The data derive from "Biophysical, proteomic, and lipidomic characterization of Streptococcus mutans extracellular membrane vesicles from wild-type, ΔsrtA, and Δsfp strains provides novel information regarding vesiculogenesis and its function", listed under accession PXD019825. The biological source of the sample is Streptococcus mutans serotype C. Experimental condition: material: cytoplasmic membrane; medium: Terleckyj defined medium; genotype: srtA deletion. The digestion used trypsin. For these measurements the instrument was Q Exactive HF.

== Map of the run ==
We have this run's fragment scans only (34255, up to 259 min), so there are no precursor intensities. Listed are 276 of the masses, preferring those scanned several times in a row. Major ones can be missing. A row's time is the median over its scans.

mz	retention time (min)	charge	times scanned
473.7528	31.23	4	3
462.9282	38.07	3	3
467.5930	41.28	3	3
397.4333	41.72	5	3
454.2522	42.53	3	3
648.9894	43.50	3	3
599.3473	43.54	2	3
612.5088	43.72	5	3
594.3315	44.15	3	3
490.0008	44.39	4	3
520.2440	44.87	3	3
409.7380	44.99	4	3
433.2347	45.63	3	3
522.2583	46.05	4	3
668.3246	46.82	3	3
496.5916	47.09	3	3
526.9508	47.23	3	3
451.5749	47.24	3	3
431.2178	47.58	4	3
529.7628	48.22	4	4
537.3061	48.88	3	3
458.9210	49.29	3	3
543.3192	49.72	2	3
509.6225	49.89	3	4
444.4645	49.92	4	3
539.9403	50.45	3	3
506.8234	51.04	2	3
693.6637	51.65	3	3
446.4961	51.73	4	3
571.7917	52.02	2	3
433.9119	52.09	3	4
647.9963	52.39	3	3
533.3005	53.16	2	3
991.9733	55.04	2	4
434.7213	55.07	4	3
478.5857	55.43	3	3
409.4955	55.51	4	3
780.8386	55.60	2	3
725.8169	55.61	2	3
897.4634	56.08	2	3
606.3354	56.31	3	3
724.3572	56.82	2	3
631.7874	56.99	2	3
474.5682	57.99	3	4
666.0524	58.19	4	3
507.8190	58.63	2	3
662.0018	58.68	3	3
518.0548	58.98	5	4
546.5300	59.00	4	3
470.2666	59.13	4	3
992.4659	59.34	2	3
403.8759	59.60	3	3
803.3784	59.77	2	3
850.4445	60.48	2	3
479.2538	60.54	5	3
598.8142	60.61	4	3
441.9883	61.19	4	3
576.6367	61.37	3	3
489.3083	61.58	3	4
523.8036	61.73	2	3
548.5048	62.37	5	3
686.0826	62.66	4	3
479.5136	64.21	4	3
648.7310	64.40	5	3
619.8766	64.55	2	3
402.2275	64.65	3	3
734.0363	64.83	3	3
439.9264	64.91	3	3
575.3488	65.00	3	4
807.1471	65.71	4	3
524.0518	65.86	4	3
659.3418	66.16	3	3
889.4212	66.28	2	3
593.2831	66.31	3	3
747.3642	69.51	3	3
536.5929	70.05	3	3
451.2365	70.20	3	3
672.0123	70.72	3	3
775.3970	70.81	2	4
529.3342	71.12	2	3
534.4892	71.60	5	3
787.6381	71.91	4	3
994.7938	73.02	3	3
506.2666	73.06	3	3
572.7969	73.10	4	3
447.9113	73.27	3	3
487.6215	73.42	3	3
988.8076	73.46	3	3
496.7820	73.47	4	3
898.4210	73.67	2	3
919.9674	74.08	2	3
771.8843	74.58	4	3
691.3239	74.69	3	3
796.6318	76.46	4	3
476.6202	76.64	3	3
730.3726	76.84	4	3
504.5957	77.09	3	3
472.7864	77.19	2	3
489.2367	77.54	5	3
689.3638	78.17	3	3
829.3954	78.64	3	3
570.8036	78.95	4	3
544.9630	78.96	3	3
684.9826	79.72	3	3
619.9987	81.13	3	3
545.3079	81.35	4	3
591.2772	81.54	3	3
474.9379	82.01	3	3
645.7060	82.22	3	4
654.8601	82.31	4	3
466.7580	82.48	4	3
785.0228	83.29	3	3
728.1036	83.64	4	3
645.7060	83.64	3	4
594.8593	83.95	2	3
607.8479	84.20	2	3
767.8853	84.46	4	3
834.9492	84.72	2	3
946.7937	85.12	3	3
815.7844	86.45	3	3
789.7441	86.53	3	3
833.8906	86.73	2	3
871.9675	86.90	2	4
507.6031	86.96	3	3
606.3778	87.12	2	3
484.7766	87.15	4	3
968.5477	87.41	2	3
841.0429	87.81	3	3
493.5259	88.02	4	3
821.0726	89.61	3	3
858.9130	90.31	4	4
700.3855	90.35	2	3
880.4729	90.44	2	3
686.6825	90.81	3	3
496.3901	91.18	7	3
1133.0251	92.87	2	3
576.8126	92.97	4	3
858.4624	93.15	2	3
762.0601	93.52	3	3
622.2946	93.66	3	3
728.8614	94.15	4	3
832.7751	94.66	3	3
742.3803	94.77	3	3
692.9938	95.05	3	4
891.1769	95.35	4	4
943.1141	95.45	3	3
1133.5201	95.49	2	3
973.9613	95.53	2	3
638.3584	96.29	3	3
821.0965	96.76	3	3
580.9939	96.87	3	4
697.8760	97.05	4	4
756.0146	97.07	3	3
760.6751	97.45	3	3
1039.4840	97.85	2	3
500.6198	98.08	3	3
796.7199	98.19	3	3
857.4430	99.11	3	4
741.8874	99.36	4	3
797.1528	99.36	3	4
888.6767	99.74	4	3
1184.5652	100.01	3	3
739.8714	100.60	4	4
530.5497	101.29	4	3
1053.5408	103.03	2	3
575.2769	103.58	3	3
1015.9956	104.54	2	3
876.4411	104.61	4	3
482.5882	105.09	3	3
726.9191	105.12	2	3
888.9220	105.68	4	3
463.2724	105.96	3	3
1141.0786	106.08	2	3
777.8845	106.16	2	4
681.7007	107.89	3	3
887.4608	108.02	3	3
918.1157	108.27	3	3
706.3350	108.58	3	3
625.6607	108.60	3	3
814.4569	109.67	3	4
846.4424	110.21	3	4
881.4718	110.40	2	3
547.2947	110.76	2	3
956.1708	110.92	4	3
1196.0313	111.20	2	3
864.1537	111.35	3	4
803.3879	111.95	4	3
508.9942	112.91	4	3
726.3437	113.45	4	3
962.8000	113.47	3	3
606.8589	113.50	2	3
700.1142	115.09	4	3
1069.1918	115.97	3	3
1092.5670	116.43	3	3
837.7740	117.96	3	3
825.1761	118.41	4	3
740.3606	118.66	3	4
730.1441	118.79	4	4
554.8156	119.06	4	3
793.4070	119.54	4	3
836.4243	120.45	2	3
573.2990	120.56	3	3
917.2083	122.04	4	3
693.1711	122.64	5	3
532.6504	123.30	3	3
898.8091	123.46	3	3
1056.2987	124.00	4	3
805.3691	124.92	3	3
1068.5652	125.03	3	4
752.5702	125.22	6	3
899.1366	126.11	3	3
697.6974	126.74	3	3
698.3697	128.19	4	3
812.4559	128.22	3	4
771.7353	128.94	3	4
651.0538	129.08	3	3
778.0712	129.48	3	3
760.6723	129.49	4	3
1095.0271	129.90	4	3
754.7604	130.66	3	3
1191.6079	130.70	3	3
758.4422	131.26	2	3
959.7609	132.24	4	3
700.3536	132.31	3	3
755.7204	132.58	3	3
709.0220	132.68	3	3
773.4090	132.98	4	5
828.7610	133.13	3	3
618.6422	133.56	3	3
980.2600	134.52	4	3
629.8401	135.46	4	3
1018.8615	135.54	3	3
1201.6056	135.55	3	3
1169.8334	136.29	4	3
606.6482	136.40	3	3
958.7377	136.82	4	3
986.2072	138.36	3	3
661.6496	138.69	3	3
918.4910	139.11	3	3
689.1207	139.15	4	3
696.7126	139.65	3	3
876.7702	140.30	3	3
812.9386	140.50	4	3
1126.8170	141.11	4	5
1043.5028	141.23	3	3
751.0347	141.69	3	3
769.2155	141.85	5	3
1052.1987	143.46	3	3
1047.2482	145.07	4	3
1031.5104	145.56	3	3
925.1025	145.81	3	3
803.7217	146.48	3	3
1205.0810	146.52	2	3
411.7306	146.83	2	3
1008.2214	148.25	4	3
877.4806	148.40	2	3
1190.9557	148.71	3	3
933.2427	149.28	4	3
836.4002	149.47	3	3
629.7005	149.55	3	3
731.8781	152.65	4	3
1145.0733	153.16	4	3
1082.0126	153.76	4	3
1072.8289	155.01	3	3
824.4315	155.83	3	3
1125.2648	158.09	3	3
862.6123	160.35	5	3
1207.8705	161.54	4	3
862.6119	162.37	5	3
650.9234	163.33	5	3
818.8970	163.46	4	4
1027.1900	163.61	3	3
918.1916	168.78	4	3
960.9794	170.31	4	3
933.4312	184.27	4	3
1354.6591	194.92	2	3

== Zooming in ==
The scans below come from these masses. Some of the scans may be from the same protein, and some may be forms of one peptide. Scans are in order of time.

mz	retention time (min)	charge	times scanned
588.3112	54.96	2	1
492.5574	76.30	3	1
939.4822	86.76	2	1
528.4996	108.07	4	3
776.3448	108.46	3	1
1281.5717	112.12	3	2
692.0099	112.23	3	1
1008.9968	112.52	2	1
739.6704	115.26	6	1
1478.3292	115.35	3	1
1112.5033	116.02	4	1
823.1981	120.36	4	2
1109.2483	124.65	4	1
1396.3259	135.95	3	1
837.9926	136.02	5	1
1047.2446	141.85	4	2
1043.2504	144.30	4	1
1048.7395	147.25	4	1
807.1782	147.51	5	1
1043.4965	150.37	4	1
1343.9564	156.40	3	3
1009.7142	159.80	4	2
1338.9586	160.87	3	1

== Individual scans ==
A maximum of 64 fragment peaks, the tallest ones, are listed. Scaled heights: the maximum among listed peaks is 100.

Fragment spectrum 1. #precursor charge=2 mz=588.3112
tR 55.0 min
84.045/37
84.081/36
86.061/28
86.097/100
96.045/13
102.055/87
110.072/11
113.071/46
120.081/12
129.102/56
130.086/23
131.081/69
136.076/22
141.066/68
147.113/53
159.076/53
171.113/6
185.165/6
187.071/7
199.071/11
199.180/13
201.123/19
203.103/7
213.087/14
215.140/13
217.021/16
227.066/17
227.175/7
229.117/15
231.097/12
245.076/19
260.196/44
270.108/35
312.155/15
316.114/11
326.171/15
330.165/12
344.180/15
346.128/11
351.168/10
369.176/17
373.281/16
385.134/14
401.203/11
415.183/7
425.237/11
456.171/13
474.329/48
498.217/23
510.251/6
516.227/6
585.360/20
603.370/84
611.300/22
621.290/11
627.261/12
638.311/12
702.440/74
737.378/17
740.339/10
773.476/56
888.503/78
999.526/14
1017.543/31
Rank 1: GTEDAVETIIK
Confidence: near certain, 99%
Not ruled out: none
Annotated peaks:
84.045 imm(E-H2O)
84.081 imm(K-NH3)
86.097 imm(L/I)
102.055 imm(E)
129.102 y1-H2O+
130.086 y1-NH3+
131.081 a2+
141.066 b2-H2O+
147.113 y1+
159.076 b2+
171.113 int(AV)
187.071 int(DA)
199.180 int(II-CO)
201.123 int(VE-CO)
203.103 int(TE-CO)
213.087 int(TE-H2O)
215.140 int(TI)
227.066 int(ED-H2O)
227.175 int(II)
229.117 int(VE)
231.097 int(TE)
245.076 int(ED)
260.196 y2+
270.108 b3-H2O+
312.155 int(VET-H2O)
316.114 int(EDA)
326.171 int(ETI-H2O)
330.165 int(VET)
344.180 int(ETI)
373.281 y3+
385.134 b4-H2O+
401.203 int(AVET)
415.183 int(EDAV)
456.171 b5-H2O+
474.329 y4+
585.360 y5-H2O+
603.370 y5+
702.440 y6+
773.476 y7+
888.503 y8+
999.526 y9-H2O+
1017.543 y9+

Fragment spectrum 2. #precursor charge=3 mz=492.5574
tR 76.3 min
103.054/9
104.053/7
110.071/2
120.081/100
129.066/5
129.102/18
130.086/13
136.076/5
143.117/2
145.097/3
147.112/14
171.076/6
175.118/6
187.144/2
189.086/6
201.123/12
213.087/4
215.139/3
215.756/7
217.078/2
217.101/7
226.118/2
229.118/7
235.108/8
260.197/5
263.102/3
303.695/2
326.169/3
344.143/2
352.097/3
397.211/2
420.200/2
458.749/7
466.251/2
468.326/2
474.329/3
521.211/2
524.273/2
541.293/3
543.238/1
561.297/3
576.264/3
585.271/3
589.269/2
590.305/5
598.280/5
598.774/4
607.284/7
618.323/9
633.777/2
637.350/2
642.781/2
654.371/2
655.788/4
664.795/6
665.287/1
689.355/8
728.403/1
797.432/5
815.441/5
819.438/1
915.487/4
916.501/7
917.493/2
Compared with scan 1, the neutral mass is about 300.04 Da heavier. The peaks in common include that scan's y1+, y2+ and y4+.
Rank 1: FDGTEDAVETIIK + a calcium ion in place of two protons (+37.947 Da) (site open)
Confidence: very likely, 90%
Not ruled out: none
Annotated peaks:
120.081 imm(F)
129.102 y1-H2O+
130.086 y1-NH3+
147.112 y1+
187.144 y3++
215.139 int(TI)
235.108 a2+
260.197 y2+
263.102 b2+
397.211 y7-H2O++
474.329 y4+
598.280 y11-H2O++
598.774 y11-NH3++
607.284 y11++
655.788 y12-H2O++
664.795 y12++

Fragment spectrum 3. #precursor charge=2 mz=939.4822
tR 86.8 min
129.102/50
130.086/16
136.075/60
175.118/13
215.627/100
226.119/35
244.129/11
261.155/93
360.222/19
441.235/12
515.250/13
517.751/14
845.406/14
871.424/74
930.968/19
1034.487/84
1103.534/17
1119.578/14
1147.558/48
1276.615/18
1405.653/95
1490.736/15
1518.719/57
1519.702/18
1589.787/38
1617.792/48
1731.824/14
Rank 1: RSAAEQIDYIEELVNK
Confidence: near certain, 99%
Not ruled out: none
Annotated peaks:
129.102 y1-H2O+
130.086 y1-NH3+
136.075 imm(Y)
244.129 y2-NH3+
261.155 y2+
360.222 y3+
515.250 b5+
517.751 b9++
871.424 b8+
930.968 precursor-NH3++
1034.487 b9+
1119.578 a10+
1147.558 b10+
1276.615 b11+
1405.653 b12+
1490.736 a13+
1518.719 b13+
1617.792 b14+
1731.824 b15+

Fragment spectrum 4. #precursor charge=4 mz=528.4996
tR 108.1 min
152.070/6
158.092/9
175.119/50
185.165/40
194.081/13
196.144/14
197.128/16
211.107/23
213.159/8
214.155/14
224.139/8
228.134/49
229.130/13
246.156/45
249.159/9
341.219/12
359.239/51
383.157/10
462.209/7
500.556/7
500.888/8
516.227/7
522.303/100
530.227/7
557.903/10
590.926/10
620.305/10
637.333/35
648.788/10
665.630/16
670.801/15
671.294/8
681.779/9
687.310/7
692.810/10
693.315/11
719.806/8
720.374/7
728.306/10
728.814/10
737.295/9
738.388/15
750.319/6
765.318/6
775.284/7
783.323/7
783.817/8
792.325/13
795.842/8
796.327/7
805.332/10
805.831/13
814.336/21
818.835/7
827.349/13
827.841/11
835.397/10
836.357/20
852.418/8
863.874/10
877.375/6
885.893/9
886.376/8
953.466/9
Rank 1: VQLVGDDFFVTNTDYLAR + a calcium ion in place of two protons (+37.947 Da) (site open)
Confidence: very likely, 90%
Not ruled out: none
Annotated peaks:
158.092 y1-NH3+
175.119 y1+
185.165 int(LV-CO)
211.107 b2-NH3+
213.159 int(LV)
228.134 b2+
229.130 y2-NH3+
246.156 y2+
341.219 b3+
359.239 y3+
522.303 y4+
620.305 y5-NH3+
637.333 y5+
720.374 y6-H2O+
738.388 y6+
750.319 y12++
765.318 b7+
827.349 y14-H2O++
827.841 y14-NH3++
835.397 y7-NH3+
836.357 y14++
852.418 y7+
877.375 y15-NH3++
885.893 y15++
953.466 y8+

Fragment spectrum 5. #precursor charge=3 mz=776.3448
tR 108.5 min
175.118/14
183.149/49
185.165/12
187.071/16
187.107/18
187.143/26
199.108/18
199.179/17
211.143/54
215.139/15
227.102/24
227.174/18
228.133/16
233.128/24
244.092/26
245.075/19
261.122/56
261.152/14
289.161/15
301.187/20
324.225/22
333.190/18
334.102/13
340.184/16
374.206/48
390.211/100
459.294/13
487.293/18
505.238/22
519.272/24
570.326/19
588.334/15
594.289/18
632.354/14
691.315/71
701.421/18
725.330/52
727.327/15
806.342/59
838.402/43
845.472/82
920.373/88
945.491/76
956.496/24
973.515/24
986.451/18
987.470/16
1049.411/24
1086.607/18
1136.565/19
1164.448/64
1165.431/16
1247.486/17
Rank 1: YPIITIEDAM[Oxidation]DENDWDGWK
Confidence: near certain, 99%
Not ruled out: none
Annotated peaks:
183.149 int(PI-CO)
187.071 int(DA)
187.143 int(IT-CO)
199.179 int(II-CO)
211.143 int(PI)
215.139 int(IT)
227.174 int(II)
233.128 a2+
244.092 int(EN)
245.075 int(ED)
261.122 b2+
324.225 int(PII)
333.190 y2+
374.206 b3+
390.211 y3+
459.294 a4+
487.293 b4+
505.238 y4+
570.326 b5-H2O+
588.334 b5+
691.315 y5+
701.421 b6+
806.342 y6+
920.373 y7+
945.491 b8+
1049.411 y8+
1164.448 y9+
1247.486 y10-CH4SO+

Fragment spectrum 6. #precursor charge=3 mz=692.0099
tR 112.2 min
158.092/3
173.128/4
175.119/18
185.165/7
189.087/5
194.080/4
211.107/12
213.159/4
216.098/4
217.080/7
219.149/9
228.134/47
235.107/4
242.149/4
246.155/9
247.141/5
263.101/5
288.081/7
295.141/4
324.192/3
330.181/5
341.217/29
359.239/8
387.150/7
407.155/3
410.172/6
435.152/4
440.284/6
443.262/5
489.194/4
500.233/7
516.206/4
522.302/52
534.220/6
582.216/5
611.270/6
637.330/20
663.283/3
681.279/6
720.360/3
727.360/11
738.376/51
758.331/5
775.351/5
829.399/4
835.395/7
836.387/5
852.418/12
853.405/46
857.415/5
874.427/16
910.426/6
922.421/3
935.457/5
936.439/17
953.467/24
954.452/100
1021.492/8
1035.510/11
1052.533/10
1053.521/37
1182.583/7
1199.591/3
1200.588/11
Compared with scan 4, this peptide measures about 36.96 Da lighter. The peaks in common include that scan's b2+, b3+, y1+, y2+, y3+, y4+, y5+ and y6+.
Rank 1: VQLVGDDFFVTN[Deamidated]TDYLAR
Confidence: very likely, 90%
Not ruled out: none
Annotated peaks:
158.092 y1-NH3+
175.119 y1+
185.165 int(LV-CO)
189.087 int(TN[Deamidated]-CO)
211.107 b2-NH3+
213.159 int(LV)
217.080 int(TN[Deamidated])
219.149 int(FV-CO)
228.134 b2+
235.107 int(DF-CO)
242.149 int(QL)
246.155 y2+
247.141 int(FV)
263.101 int(DF)
288.081 int(GDD)
295.141 int(FF)
324.192 b3-NH3+
341.217 b3+
359.239 y3+
387.150 int(VGDD)
410.172 int(DFF)
435.152 int(GDDF)
440.284 b4+
522.302 y4+
637.330 y5+
720.360 y6-H2O+
727.360 b7+
738.376 y6+
835.395 y7-H2O+
853.405 y7+
874.427 b8+
936.439 y8-H2O+
954.452 y8+
1021.492 b9+
1035.510 y9-H2O+
1053.521 y9+
1182.583 y10-H2O+
1200.588 y10+

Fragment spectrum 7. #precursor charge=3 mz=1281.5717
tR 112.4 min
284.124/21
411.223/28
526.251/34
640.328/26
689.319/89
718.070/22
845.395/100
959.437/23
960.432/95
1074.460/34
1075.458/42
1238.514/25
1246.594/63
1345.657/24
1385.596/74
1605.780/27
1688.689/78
Rank 1: AIETAGYKPGEEVFLGFDC[Carbamidomethyl]ASSEFYDNGVYDYTK
Confidence: toss-up, 60%
Not ruled out: none
Annotated peaks:
284.124 int(PGE)
411.223 y3+
526.251 y4+
689.319 y5+
845.395 y7+
959.437 y8+
1074.460 y9+
1075.458 y9+ iso1
1246.594 b12+
1345.657 b13+

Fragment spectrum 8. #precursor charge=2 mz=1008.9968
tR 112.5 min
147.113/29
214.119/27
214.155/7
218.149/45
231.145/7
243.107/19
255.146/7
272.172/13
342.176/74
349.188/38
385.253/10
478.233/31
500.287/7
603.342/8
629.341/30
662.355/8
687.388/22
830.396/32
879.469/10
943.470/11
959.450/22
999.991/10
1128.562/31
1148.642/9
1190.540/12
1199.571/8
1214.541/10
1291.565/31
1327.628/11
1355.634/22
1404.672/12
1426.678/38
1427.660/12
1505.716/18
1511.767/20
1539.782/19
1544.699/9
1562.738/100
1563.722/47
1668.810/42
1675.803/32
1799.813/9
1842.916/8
Rank 1: VNQIGTLTETFEAIEMAK and a sodium ion in place of a proton (+21.982 Da), position not fixed by the fragments
Confidence: very likely, 90%
Not ruled out: none
Annotated peaks:
147.113 y1+
214.119 b2+
218.149 y2+
243.107 int(NQ)
342.176 b3+
349.188 y3+
478.233 y4+
662.355 y6+
959.450 y17++
999.991 precursor-H2O++
1190.540 y10+
1291.565 y11+
1355.634 b12+
1404.672 y12+
1426.678 b13+
1505.716 y13+
1511.767 a14+
1539.782 b14+
1562.738 y14+
1668.810 b15+
1675.803 y15+

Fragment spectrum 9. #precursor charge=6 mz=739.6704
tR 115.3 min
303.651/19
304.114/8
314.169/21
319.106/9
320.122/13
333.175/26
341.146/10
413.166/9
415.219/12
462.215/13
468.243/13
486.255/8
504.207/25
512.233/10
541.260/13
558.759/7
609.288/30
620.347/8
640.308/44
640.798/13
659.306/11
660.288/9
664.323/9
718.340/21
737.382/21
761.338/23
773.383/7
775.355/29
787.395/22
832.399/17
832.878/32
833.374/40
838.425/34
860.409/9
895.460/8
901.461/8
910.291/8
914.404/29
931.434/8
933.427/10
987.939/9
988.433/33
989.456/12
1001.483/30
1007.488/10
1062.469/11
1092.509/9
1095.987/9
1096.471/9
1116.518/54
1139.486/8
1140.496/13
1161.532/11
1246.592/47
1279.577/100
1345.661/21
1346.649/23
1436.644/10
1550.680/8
Rank 1: AIETAGYKPGEEVFLGFDC[Carbamidomethyl]ASSEFYDNGVYDYTKFEGEK
Confidence: near certain, 99%
Not ruled out: none
Annotated peaks:
304.114 int(SSE)
314.169 b3+
319.106 int(C[Carbamidomethyl]AS)
320.122 int(GFD)
333.175 y3+
413.166 int(PGEE)
415.219 b4+
462.215 y4+
468.243 b5-H2O+
486.255 b5+
512.233 int(PGEEV)
558.759 y9++
609.288 y5+
659.306 int(PGEEVF)
664.323 b13-H2O++
718.340 y12++
737.382 y6+
775.355 y13++
832.878 y14++
833.374 y14++ iso1
838.425 y7+
914.404 y15++
987.939 y16++
1001.483 y8+
1095.987 y18++
1116.518 y9+
1139.486 y19++
1246.592 b12+
1279.577 y10+
1345.661 b13+

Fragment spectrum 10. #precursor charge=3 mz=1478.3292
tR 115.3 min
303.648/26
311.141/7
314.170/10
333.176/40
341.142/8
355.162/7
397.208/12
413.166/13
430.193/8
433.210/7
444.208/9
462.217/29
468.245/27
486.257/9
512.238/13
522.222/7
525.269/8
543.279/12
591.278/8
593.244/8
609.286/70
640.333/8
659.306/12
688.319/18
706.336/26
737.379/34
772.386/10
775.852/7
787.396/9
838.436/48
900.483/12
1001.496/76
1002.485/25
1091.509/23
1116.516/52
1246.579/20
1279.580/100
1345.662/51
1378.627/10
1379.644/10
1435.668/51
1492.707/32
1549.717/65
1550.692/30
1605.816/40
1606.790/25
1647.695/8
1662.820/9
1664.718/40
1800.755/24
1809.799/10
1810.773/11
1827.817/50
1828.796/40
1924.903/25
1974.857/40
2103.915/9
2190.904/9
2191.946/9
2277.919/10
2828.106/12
The same neutral mass as scan 9, at another charge and at about the same time. Shared peaks include that scan's y3+, y4+, y5+, y6+, y7+, y8+, y9+ and y10+.
Rank 1: AIETAGYKPGEEVFLGFDC[Carbamidomethyl]ASSEFYDNGVYDYTKFEGEK
Confidence: near certain, 99%
Not ruled out: none
Annotated peaks:
314.170 b3+
333.176 y3+
397.208 b4-H2O+
413.166 int(PGEE)
444.208 y4-H2O+
462.217 y4+
468.245 b5-H2O+
486.257 b5+
525.269 b6-H2O+
543.279 b6+
591.278 y5-H2O+
609.286 y5+
688.319 b7-H2O+
706.336 b7+
737.379 y6+
838.436 y7+
1001.496 y8+
1116.516 y9+
1246.579 b12+
1279.580 y10+
1345.662 b13+
1378.627 y11+
1435.668 y12+
1492.707 b14+
1549.717 y13+
1605.816 b15+
1647.695 y14-NH3+
1662.820 b16+
1664.718 y14+
1809.799 y15-H2O+
1810.773 y15-NH3+
1827.817 y15+
1924.903 b18+
1974.857 y16+
2103.915 y17+

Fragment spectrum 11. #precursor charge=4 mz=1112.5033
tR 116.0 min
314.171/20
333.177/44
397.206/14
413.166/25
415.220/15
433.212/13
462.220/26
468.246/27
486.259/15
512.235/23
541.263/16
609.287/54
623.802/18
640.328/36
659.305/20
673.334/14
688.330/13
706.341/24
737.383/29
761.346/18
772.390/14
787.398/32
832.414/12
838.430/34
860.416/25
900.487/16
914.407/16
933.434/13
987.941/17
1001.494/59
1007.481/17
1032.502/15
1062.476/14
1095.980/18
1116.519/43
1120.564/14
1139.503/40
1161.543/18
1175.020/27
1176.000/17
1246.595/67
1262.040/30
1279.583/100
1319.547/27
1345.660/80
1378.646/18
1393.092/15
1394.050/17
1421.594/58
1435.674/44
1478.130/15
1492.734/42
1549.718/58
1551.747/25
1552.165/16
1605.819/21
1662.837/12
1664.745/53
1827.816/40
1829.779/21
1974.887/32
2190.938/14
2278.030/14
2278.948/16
Against scan 9, this peptide measures about 14.01 Da heavier. Recurring here: that scan's y7+, y8+, y9+, y10+, y15++, y16++, y18++ and y19++.
Rank 1: AIETAGYKPGEEVFLGFDC[Propionamide]ASSEFYDNGVYDYTKFEGEK
Confidence: very likely, 90%
Not ruled out: none
Annotated peaks:
314.171 b3+
333.177 y3+
397.206 b4-H2O+
413.166 int(PGEE)
415.220 b4+
462.220 y4+
468.246 b5-H2O+
486.259 b5+
512.235 int(PGEEV)
609.287 y5+
623.802 b12++
659.305 int(PGEEVF)
673.334 b13++
688.330 b7-H2O+
706.341 b7+
737.383 y6+
838.430 y7+
914.407 y15++
987.941 y16++
1001.494 y8+
1095.980 y18++
1116.519 y9+
1139.503 y19++
1175.020 y20++
1246.595 b12+
1262.040 y21++
1279.583 y10+
1319.547 y22++
1345.660 b13+
1378.646 y11+
1393.092 y23++
1421.594 y24++
1435.674 y12+
1478.130 y25++
1492.734 b14+
1549.718 y13+
1605.819 b15+
1662.837 b16+
1664.745 y14+
1827.816 y15+
1974.887 y16+
2190.938 y18+

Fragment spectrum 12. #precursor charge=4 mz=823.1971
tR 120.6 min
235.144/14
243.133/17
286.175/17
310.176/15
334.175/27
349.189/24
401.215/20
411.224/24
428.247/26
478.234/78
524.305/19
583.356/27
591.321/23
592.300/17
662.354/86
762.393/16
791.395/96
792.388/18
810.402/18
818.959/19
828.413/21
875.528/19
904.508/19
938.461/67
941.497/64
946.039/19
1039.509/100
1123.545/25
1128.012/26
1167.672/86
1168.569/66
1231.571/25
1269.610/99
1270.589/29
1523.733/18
Compared with scan 8, this peptide measures about 1272.78 Da heavier. Recurring here: scan 8's y3+, y4+ and y6+.
Rank 1: GIKEGAANSILIKVNQIGTLTETFEAIEMAK
Confidence: near certain, 99%
Not ruled out: none
Annotated peaks:
243.133 int(IE)
349.189 y3+
411.224 b4-NH3+
428.247 b4+
478.234 y4+
591.321 y5+
662.354 y6+
791.395 y7+
810.402 b9-H2O+
818.959 b16++
828.413 b9+
875.528 b17++
938.461 y8+
941.497 b10+
946.039 b19-NH3++
1039.509 y9+
1167.672 b12+
1168.569 y10+
1269.610 y11+
1523.733 y14-NH3+

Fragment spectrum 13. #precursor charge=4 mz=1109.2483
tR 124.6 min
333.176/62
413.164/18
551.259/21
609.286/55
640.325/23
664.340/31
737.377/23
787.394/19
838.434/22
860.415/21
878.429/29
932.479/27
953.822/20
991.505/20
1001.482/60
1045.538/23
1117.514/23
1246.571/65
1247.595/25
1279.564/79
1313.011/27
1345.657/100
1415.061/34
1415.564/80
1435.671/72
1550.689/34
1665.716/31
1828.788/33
Compared with scan 9, the neutral mass is about 0.99 Da heavier. Shared peaks include scan 9's b12+, b13+, y3+, y5+, y6+, y7+, y8+ and y10+.
Rank 1: AIETAGYKPGEEVFLGFDC[Carbamidomethyl]ASSEFYDN[Deamidated]GVYDYTKFEGEK
Confidence: very likely, 90%
Not ruled out: none
Annotated peaks:
333.176 y3+
413.164 int(PGEE)
609.286 y5+
664.340 b13-H2O++
737.377 y6+
838.434 y7+
1001.482 y8+
1246.571 b12+
1279.564 y10+
1313.011 y22++
1345.657 b13+
1415.061 y24++
1415.564 y24++ iso1
1435.671 y12+
1550.689 y13+
1665.716 y14+
1828.788 y15+

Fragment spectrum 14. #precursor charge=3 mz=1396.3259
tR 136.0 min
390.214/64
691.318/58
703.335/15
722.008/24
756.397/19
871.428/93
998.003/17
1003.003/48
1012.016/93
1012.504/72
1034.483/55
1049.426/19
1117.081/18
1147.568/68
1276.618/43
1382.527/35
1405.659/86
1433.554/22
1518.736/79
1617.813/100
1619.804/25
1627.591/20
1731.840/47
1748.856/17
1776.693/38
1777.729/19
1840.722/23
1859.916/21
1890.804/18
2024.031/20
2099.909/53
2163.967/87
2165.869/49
Rank 1: RSAAEQIDYIEELVNKYPIITIEDAM[Oxidation]DENDWDGWK as its M+1 isotope
Confidence: near certain, 99%
Not ruled out: none
Annotated peaks:
390.214 y3+
691.318 y5+
703.335 b12++
756.397 b7+
871.428 b8+
1003.003 b17-H2O++
1012.016 b17++
1034.483 b9+
1049.426 y8+
1117.081 b19++
1147.568 b10+
1276.618 b11+
1382.527 y11+
1405.659 b12+
1433.554 y12-CH4SO+
1518.736 b13+
1617.813 b14+
1731.840 b15+
1840.722 y15+
1859.916 b16+
2163.967 y18+

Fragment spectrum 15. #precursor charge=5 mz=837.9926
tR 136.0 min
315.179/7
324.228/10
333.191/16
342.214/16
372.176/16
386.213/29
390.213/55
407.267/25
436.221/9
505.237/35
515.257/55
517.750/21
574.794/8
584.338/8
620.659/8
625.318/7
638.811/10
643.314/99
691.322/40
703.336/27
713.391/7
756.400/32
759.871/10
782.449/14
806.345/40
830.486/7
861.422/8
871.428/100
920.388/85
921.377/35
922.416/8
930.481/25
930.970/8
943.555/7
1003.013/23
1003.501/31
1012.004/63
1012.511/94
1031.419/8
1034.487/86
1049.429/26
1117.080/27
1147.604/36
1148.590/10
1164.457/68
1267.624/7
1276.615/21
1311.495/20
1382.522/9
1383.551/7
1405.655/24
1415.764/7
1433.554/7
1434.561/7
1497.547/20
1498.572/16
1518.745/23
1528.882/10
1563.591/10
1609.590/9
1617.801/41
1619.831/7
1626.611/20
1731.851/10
Relative to scan 5, the neutral mass is about 1858.91 Da heavier. The peaks in common include scan 5's y2+, y3+, y4+, y5+, y6+, y7+, y8+ and y9+.
Rank 1: RSAAEQIDYIEELVNKYPIITIEDAM[Oxidation]DENDWDGWK
Confidence: very likely, 90%
Not ruled out: none
Annotated peaks:
315.179 b3+
324.228 int(PII)
333.191 y2+
342.214 int(VNK)
372.176 int(IEE)
386.213 b4+
390.213 y3+
436.221 b8++
505.237 y4+
515.257 b5+
517.750 b9++
620.659 b16+++
638.811 b11++
643.314 b6+
691.322 y5+
703.336 b12++
756.400 b7+
759.871 b13++
806.345 y6+
871.428 b8+
920.388 y7+
930.481 b16++
1003.013 b17-H2O++
1003.501 b17-NH3++
1012.004 b17++
1012.511 b17++ iso1
1031.419 y8-H2O+
1034.487 b9+
1049.429 y8+
1117.080 b19++
1164.457 y9+
1276.615 b11+
1311.495 y10+
1382.522 y11+
1405.655 b12+
1433.554 y12-CH4SO+
1434.561 y12-CH4SO+ iso1
1497.547 y12+
1518.745 b13+
1609.590 y13-NH3+
1617.801 b14+
1626.611 y13+
1731.851 b15+

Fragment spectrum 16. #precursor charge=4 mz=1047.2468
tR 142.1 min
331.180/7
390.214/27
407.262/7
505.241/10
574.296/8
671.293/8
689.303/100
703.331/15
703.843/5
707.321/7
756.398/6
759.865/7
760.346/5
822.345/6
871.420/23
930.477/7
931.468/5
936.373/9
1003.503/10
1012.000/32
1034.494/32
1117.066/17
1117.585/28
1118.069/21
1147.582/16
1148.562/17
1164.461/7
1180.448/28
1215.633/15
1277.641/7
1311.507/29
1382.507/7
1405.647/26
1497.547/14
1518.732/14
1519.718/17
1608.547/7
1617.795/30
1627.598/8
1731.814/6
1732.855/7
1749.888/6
Same neutral mass as scan 15, at another charge, but 6 min later. A modification may sit on another residue here, which would move the fragments between the two sites. Shared peaks include that scan's b16++, b17++, b19++, y3+, y4+, y10+, y11+ and y12+.
Rank 1: RSAAEQIDYIEELVNKYPIITIEDAMDENDW[Oxidation]DGWK
Confidence: toss-up, 60%
Not ruled out: RSAAEQIDYIEELVNKYPIITIEDAM[Oxidation]DENDWDGWK [toss-up, 40%]
Annotated peaks, taking the likeliest candidate:
390.214 y3+
505.241 y4+
574.296 b10++
689.303 y5-H2O+
703.331 b12++
707.321 y5+
756.398 b7+
759.865 b13++
822.345 y6+
871.420 b8+
930.477 b16++
936.373 y7+
1003.503 b17-NH3++
1012.000 b17++
1034.494 b9+
1117.066 b19++
1147.582 b10+
1180.448 y9+
1215.633 b21-NH3++
1311.507 y10+
1382.507 y11+
1405.647 b12+
1497.547 y12+
1518.732 b13+
1617.795 b14+
1731.814 b30-NH3++

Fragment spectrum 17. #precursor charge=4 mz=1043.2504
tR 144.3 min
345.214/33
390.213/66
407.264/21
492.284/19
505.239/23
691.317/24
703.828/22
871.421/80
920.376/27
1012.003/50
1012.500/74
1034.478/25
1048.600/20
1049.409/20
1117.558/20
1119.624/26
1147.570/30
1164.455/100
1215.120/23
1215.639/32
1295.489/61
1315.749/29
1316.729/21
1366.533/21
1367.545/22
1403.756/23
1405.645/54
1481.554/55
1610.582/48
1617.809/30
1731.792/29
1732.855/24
Against scan 15, this peptide measures about 15.95 Da lighter. Shared peaks include scan 15's b14+, b17++, y3+, y4+, y5+, y7+, y8+ and y9+.
Rank 1: RSAAEQIDYIEELVNKYPIITIEDAMDENDWDGWK
Confidence: very likely, 90%
Not ruled out: none
Annotated peaks:
390.213 y3+
505.239 y4+
691.317 y5+
871.421 b8+
920.376 y7+
1012.003 b17++
1012.500 b17++ iso1
1034.478 b9+
1049.409 y8+
1147.570 b10+
1164.455 y9+
1215.120 b21-H2O++
1215.639 b21-NH3++
1295.489 y10+
1366.533 y11+
1367.545 y11+ iso1
1405.645 b12+
1481.554 y12+
1610.582 y13+
1617.809 b14+
1731.792 b30-NH3++

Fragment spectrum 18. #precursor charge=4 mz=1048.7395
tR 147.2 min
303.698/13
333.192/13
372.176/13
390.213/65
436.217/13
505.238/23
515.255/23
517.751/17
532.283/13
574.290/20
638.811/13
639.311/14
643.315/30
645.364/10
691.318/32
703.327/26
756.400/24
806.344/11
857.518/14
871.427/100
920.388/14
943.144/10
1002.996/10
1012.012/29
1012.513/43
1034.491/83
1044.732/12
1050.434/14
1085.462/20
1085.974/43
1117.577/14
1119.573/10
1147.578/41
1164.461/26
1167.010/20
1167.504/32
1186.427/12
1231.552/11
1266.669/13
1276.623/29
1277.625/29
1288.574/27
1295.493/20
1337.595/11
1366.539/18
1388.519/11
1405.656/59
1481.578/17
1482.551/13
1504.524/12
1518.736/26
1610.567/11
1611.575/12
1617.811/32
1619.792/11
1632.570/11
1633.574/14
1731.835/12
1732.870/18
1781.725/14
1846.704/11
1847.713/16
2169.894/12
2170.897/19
Compared with scan 17, this peptide measures about 21.96 Da heavier. The peaks in common include that scan's y3+, y4+, y5+, y7+, y9+, y10+, y11+ and y12+. Moved by the same mass: scan 17's y13+ to 1632.570.
Rank 1: RSAAEQIDYIEELVNKYPIITIEDAMDENDWDGWK with a sodium ion in place of a proton (+21.982 Da) (unlocalised)
Confidence: very likely, 90%
Not ruled out: none
Annotated peaks:
333.192 y2+
372.176 int(IEE)
390.213 y3+
436.217 b8++
505.238 y4+
515.255 b5+
517.751 b9++
574.290 b10++
638.811 b11++
639.311 b11++ iso1
643.315 b6+
691.318 y5+
703.327 b12++
756.400 b7+
806.344 y6+
871.427 b8+
920.388 y7+
1002.996 b17-H2O++
1012.012 b17++
1012.513 b17++ iso1
1034.491 b9+
1085.462 y18++
1119.573 a10+
1147.578 b10+
1164.461 y9+
1167.010 y19++
1167.504 y19++ iso1
1276.623 b11+
1277.625 b11+ iso1
1295.493 y10+
1337.595 y22++
1366.539 y11+
1405.656 b12+
1481.578 y12+
1518.736 b13+
1617.811 b14+
1632.570 y13+
1633.574 y13+ iso1
1731.835 b15+
1846.704 y15+
1847.713 y15+ iso1

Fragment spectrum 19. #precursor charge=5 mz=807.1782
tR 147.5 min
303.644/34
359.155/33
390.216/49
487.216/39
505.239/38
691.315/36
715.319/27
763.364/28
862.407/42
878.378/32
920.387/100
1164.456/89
Rank 1: SAAEQIDYIEELVNKYPIITIEDAM[Oxidation]DENDWDGWK as its M+2 isotope
Confidence: likely, 80%
Not ruled out: SAAEQIDYIEELVN[Deamidated]KYPIITIEDAM[Oxidation]DENDWDGWK as its M+1 isotope [long shot, 5%]
Annotated peaks, taking the likeliest candidate:
359.155 b4+
390.216 y3+
487.216 b5+
505.239 y4+
691.315 y5+
715.319 b7+
878.378 b8+
920.387 y7+
1164.456 y9+

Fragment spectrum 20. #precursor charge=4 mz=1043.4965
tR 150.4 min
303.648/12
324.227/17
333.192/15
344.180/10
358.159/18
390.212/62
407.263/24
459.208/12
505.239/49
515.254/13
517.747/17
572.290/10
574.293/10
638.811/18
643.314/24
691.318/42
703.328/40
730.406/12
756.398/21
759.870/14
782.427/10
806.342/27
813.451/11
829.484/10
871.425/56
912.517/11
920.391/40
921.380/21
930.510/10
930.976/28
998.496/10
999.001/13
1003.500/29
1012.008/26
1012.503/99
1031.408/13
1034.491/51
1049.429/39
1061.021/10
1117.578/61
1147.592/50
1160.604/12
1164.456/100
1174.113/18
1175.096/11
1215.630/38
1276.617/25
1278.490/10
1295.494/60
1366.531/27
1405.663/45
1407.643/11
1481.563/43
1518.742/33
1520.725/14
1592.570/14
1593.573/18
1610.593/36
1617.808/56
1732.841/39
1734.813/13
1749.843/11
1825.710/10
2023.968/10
Relative to scan 17, the neutral mass is about 0.98 Da heavier. Recurring here: that scan's y5+, y7+, y8+, y9+, y10+, y11+, y12+ and y13+. Shifted by that mass, divided by the ion's charge: that scan's b17++ to 1012.503.
Rank 1: RSAAEQIDYIEELVN[Deamidated]KYPIITIEDAMDENDWDGWK
Confidence: very likely, 95%
Not ruled out: none
Annotated peaks:
324.227 int(PII)
333.192 y2+
344.180 int(TIE)
358.159 int(IED)
390.212 y3+
459.208 int(TIED)
505.239 y4+
515.254 b5+
517.747 b9++
574.293 b10++
638.811 b11++
643.314 b6+
691.318 y5+
703.328 b12++
756.398 b7+
759.870 b13++
806.342 y6+
871.425 b8+
920.391 y7+
930.976 b16++
1003.500 b17-H2O++
1012.503 b17++
1031.408 y8-H2O+
1034.491 b9+
1049.429 y8+
1061.021 b18++
1117.578 b19++
1147.592 b10+
1164.456 y9+
1174.113 b20++
1215.630 b21-H2O++
1276.617 b11+
1278.490 y10-NH3+
1295.494 y10+
1366.531 y11+
1405.663 b12+
1481.563 y12+
1518.742 b13+
1592.570 y13-H2O+
1593.573 y13-NH3+
1610.593 y13+
1617.808 b14+
1732.841 b15+
2023.968 b17+

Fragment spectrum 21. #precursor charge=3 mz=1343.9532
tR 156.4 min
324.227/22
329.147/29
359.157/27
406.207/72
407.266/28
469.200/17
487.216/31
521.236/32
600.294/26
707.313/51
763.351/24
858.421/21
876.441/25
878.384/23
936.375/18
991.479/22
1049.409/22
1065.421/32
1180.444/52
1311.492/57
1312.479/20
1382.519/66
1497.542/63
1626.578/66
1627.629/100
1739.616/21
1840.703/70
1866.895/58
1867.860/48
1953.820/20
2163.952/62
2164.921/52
Compared with scan 15, this peptide measures about 156.09 Da lighter. Shared peaks include that scan's y10+, y11+, y12+ and y13+. Shifted by that mass: scan 15's b6+ to 487.216 (b5+ here), b9+ to 878.384 (b8+ here).
Rank 1: SAAEQIDYIEELVNKYPIITIEDAMDENDWDGW[Oxidation]K
Confidence: near certain, 99%
Not ruled out: none
Annotated peaks:
324.227 int(PII)
359.157 b4+
406.207 y3+
469.200 b5-H2O+
487.216 b5+
521.236 y4+
600.294 b6+
707.313 y5+
878.384 b8+
936.375 y7+
991.479 b9+
1065.421 y8+
1180.444 y9+
1311.492 y10+
1382.519 y11+
1497.542 y12+
1626.578 y13+
1840.703 y15+
1866.895 b16+
1953.820 y16+
2163.952 y18+

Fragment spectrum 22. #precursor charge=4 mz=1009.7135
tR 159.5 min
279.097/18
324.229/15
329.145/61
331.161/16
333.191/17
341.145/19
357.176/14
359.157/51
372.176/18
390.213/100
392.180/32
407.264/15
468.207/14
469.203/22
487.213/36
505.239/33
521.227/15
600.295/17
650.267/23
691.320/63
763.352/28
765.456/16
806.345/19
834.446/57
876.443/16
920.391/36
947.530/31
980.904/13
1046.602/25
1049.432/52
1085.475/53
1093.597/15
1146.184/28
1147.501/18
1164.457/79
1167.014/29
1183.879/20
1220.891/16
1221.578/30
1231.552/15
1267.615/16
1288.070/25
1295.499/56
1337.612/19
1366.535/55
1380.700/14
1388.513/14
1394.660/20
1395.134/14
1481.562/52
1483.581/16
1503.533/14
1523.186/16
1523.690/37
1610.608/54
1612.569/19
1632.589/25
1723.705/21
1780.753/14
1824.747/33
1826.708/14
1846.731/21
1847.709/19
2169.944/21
Relative to scan 18, the neutral mass is about 156.10 Da lighter. The peaks in common include scan 18's y10+, y11+, y12+, y13+, y15+, y18++, y19++ and y22++. Shifted by that mass: that scan's b5+ to 359.157 (b4+ here), b6+ to 487.213 (b5+ here), b7+ to 600.295 (b6+ here).
Rank 1: SAAEQIDYIEELVNKYPIITIEDAMDENDWDGWK with a sodium ion in place of a proton (+21.982 Da); the site is not settled
Confidence: very likely, 90%
Not ruled out: none
Annotated peaks:
279.097 int(DY)
324.229 int(PII)
329.145 int(AEQ)
331.161 a4+
333.191 y2+
341.145 b4-H2O+
357.176 int(QID)
359.157 b4+
372.176 int(IEE)
390.213 y3+
392.180 int(IDY)
469.203 b5-H2O+
487.213 b5+
505.239 y4+
521.227 int(DYIE)
600.295 b6+
691.320 y5+
806.345 y6+
920.391 y7+
1049.432 y8+
1085.475 y18++
1146.184 y28+++
1164.457 y9+
1167.014 y19++
1183.879 y29+++
1231.552 b11-H2O+
1288.070 y21++
1295.499 y10+
1337.612 y22++
1366.535 y11+
1481.562 y12+
1523.186 y25++
1523.690 y25++ iso1
1632.589 y13+
1846.731 y15+
2169.944 y18+

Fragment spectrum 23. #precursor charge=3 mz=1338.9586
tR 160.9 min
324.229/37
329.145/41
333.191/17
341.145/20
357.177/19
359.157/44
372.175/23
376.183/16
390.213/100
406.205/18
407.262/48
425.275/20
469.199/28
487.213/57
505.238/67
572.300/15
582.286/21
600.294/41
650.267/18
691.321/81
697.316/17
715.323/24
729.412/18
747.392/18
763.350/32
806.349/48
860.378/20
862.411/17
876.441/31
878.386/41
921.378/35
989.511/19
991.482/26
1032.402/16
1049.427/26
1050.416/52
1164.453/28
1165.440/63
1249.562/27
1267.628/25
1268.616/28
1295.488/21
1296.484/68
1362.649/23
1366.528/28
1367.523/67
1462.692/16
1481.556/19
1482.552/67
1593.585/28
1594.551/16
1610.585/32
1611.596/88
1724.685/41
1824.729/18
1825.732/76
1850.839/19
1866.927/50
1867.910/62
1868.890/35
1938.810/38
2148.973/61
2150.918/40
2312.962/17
Against scan 20, this peptide measures about 156.10 Da lighter. The peaks in common include that scan's y2+, y3+, y4+, y5+ and y6+. Moved by the same mass: that scan's b5+ to 359.157 (b4+ here), b6+ to 487.213 (b5+ here), b7+ to 600.294 (b6+ here), b8+ to 715.323 (b7+ here), b9+ to 878.386 (b8+ here).
Rank 1: SAAEQIDYIEELVNKYPIITIEDAMDEN[Deamidated]DWDGWK
Confidence: near certain, 99%
Not ruled out: none
Annotated peaks:
324.229 int(PII)
329.145 int(AEQ)
333.191 y2+
341.145 b4-H2O+
357.177 int(QID)
359.157 b4+
372.175 int(IEE)
390.213 y3+
425.275 int(PIIT)
469.199 b5-H2O+
487.213 b5+
505.238 y4+
582.286 b6-H2O+
600.294 b6+
691.321 y5+
697.316 b7-H2O+
715.323 b7+
806.349 y6+
860.378 b8-H2O+
878.386 b8+
921.378 y7+
991.482 b9+
1032.402 y8-H2O+
1050.416 y8+
1165.440 y9+
1249.562 b11+
1296.484 y10+
1362.649 b12+
1367.523 y11+
1482.552 y12+
1593.585 y13-H2O+
1594.551 y13-NH3+
1611.596 y13+
1724.685 y14+
1825.732 y15+
1866.927 b16+
1938.810 y16+
2148.973 y18+

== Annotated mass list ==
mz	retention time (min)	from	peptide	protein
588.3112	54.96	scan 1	GTEDAVETIIK	eno
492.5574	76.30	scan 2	FDGTEDAVETIIK with a calcium ion in place of two protons (+37.947 Da); the site is not settled	eno
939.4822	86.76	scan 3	RSAAEQIDYIEELVNK	eno
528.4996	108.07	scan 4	VQLVGDDFFVTNTDYLAR with a calcium ion in place of two protons (+37.947 Da); the site is not settled	eno
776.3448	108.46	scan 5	YPIITIEDAM[Oxidation]DENDWDGWK	eno
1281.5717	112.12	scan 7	AIETAGYKPGEEVFLGFDC[Carbamidomethyl]ASSEFYDNGVYDYTK (uncertain)	eno, if the peptide is right
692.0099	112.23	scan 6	VQLVGDDFFVTN[Deamidated]TDYLAR	eno
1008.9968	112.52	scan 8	VNQIGTLTETFEAIEMAK plus a sodium ion in place of a proton (+21.982 Da), site not determined	eno
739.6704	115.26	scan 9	AIETAGYKPGEEVFLGFDC[Carbamidomethyl]ASSEFYDNGVYDYTKFEGEK	eno
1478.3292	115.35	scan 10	AIETAGYKPGEEVFLGFDC[Carbamidomethyl]ASSEFYDNGVYDYTKFEGEK	eno
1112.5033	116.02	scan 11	AIETAGYKPGEEVFLGFDC[Propionamide]ASSEFYDNGVYDYTKFEGEK	eno
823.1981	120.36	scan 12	GIKEGAANSILIKVNQIGTLTETFEAIEMAK	eno
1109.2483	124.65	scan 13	AIETAGYKPGEEVFLGFDC[Carbamidomethyl]ASSEFYDN[Deamidated]GVYDYTKFEGEK	eno
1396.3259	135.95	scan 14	RSAAEQIDYIEELVNKYPIITIEDAM[Oxidation]DENDWDGWK as its M+1 isotope	eno
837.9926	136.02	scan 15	RSAAEQIDYIEELVNKYPIITIEDAM[Oxidation]DENDWDGWK	eno
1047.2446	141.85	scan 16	RSAAEQIDYIEELVNKYPIITIEDAMDENDW[Oxidation]DGWK (site uncertain)	eno
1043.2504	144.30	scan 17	RSAAEQIDYIEELVNKYPIITIEDAMDENDWDGWK	eno
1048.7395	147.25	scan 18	RSAAEQIDYIEELVNKYPIITIEDAMDENDWDGWK with a sodium ion in place of a proton (+21.982 Da) (unlocalised)	eno
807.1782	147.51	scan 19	SAAEQIDYIEELVNKYPIITIEDAM[Oxidation]DENDWDGWK as its M+2 isotope (uncertain)	eno
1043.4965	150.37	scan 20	RSAAEQIDYIEELVN[Deamidated]KYPIITIEDAMDENDWDGWK	eno
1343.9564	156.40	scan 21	SAAEQIDYIEELVNKYPIITIEDAMDENDWDGW[Oxidation]K	eno
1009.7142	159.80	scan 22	SAAEQIDYIEELVNKYPIITIEDAMDENDWDGWK with a sodium ion in place of a proton (+21.982 Da); the site is not settled	eno
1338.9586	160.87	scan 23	SAAEQIDYIEELVNKYPIITIEDAMDEN[Deamidated]DWDGWK	eno

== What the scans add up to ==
- Scans 1, 2, 3, 4, 5, 6, 8, 9, 10, 11, 12, 13, 14, 15, 16, 17, 18, 19, 20, 21, 22 and 23: 10 peptides of Enolase (eno, Q8DTS9). These scans cover residues 212-263, 267-301 and 311-359 of its 432 residues. Scan 7 may belong here too.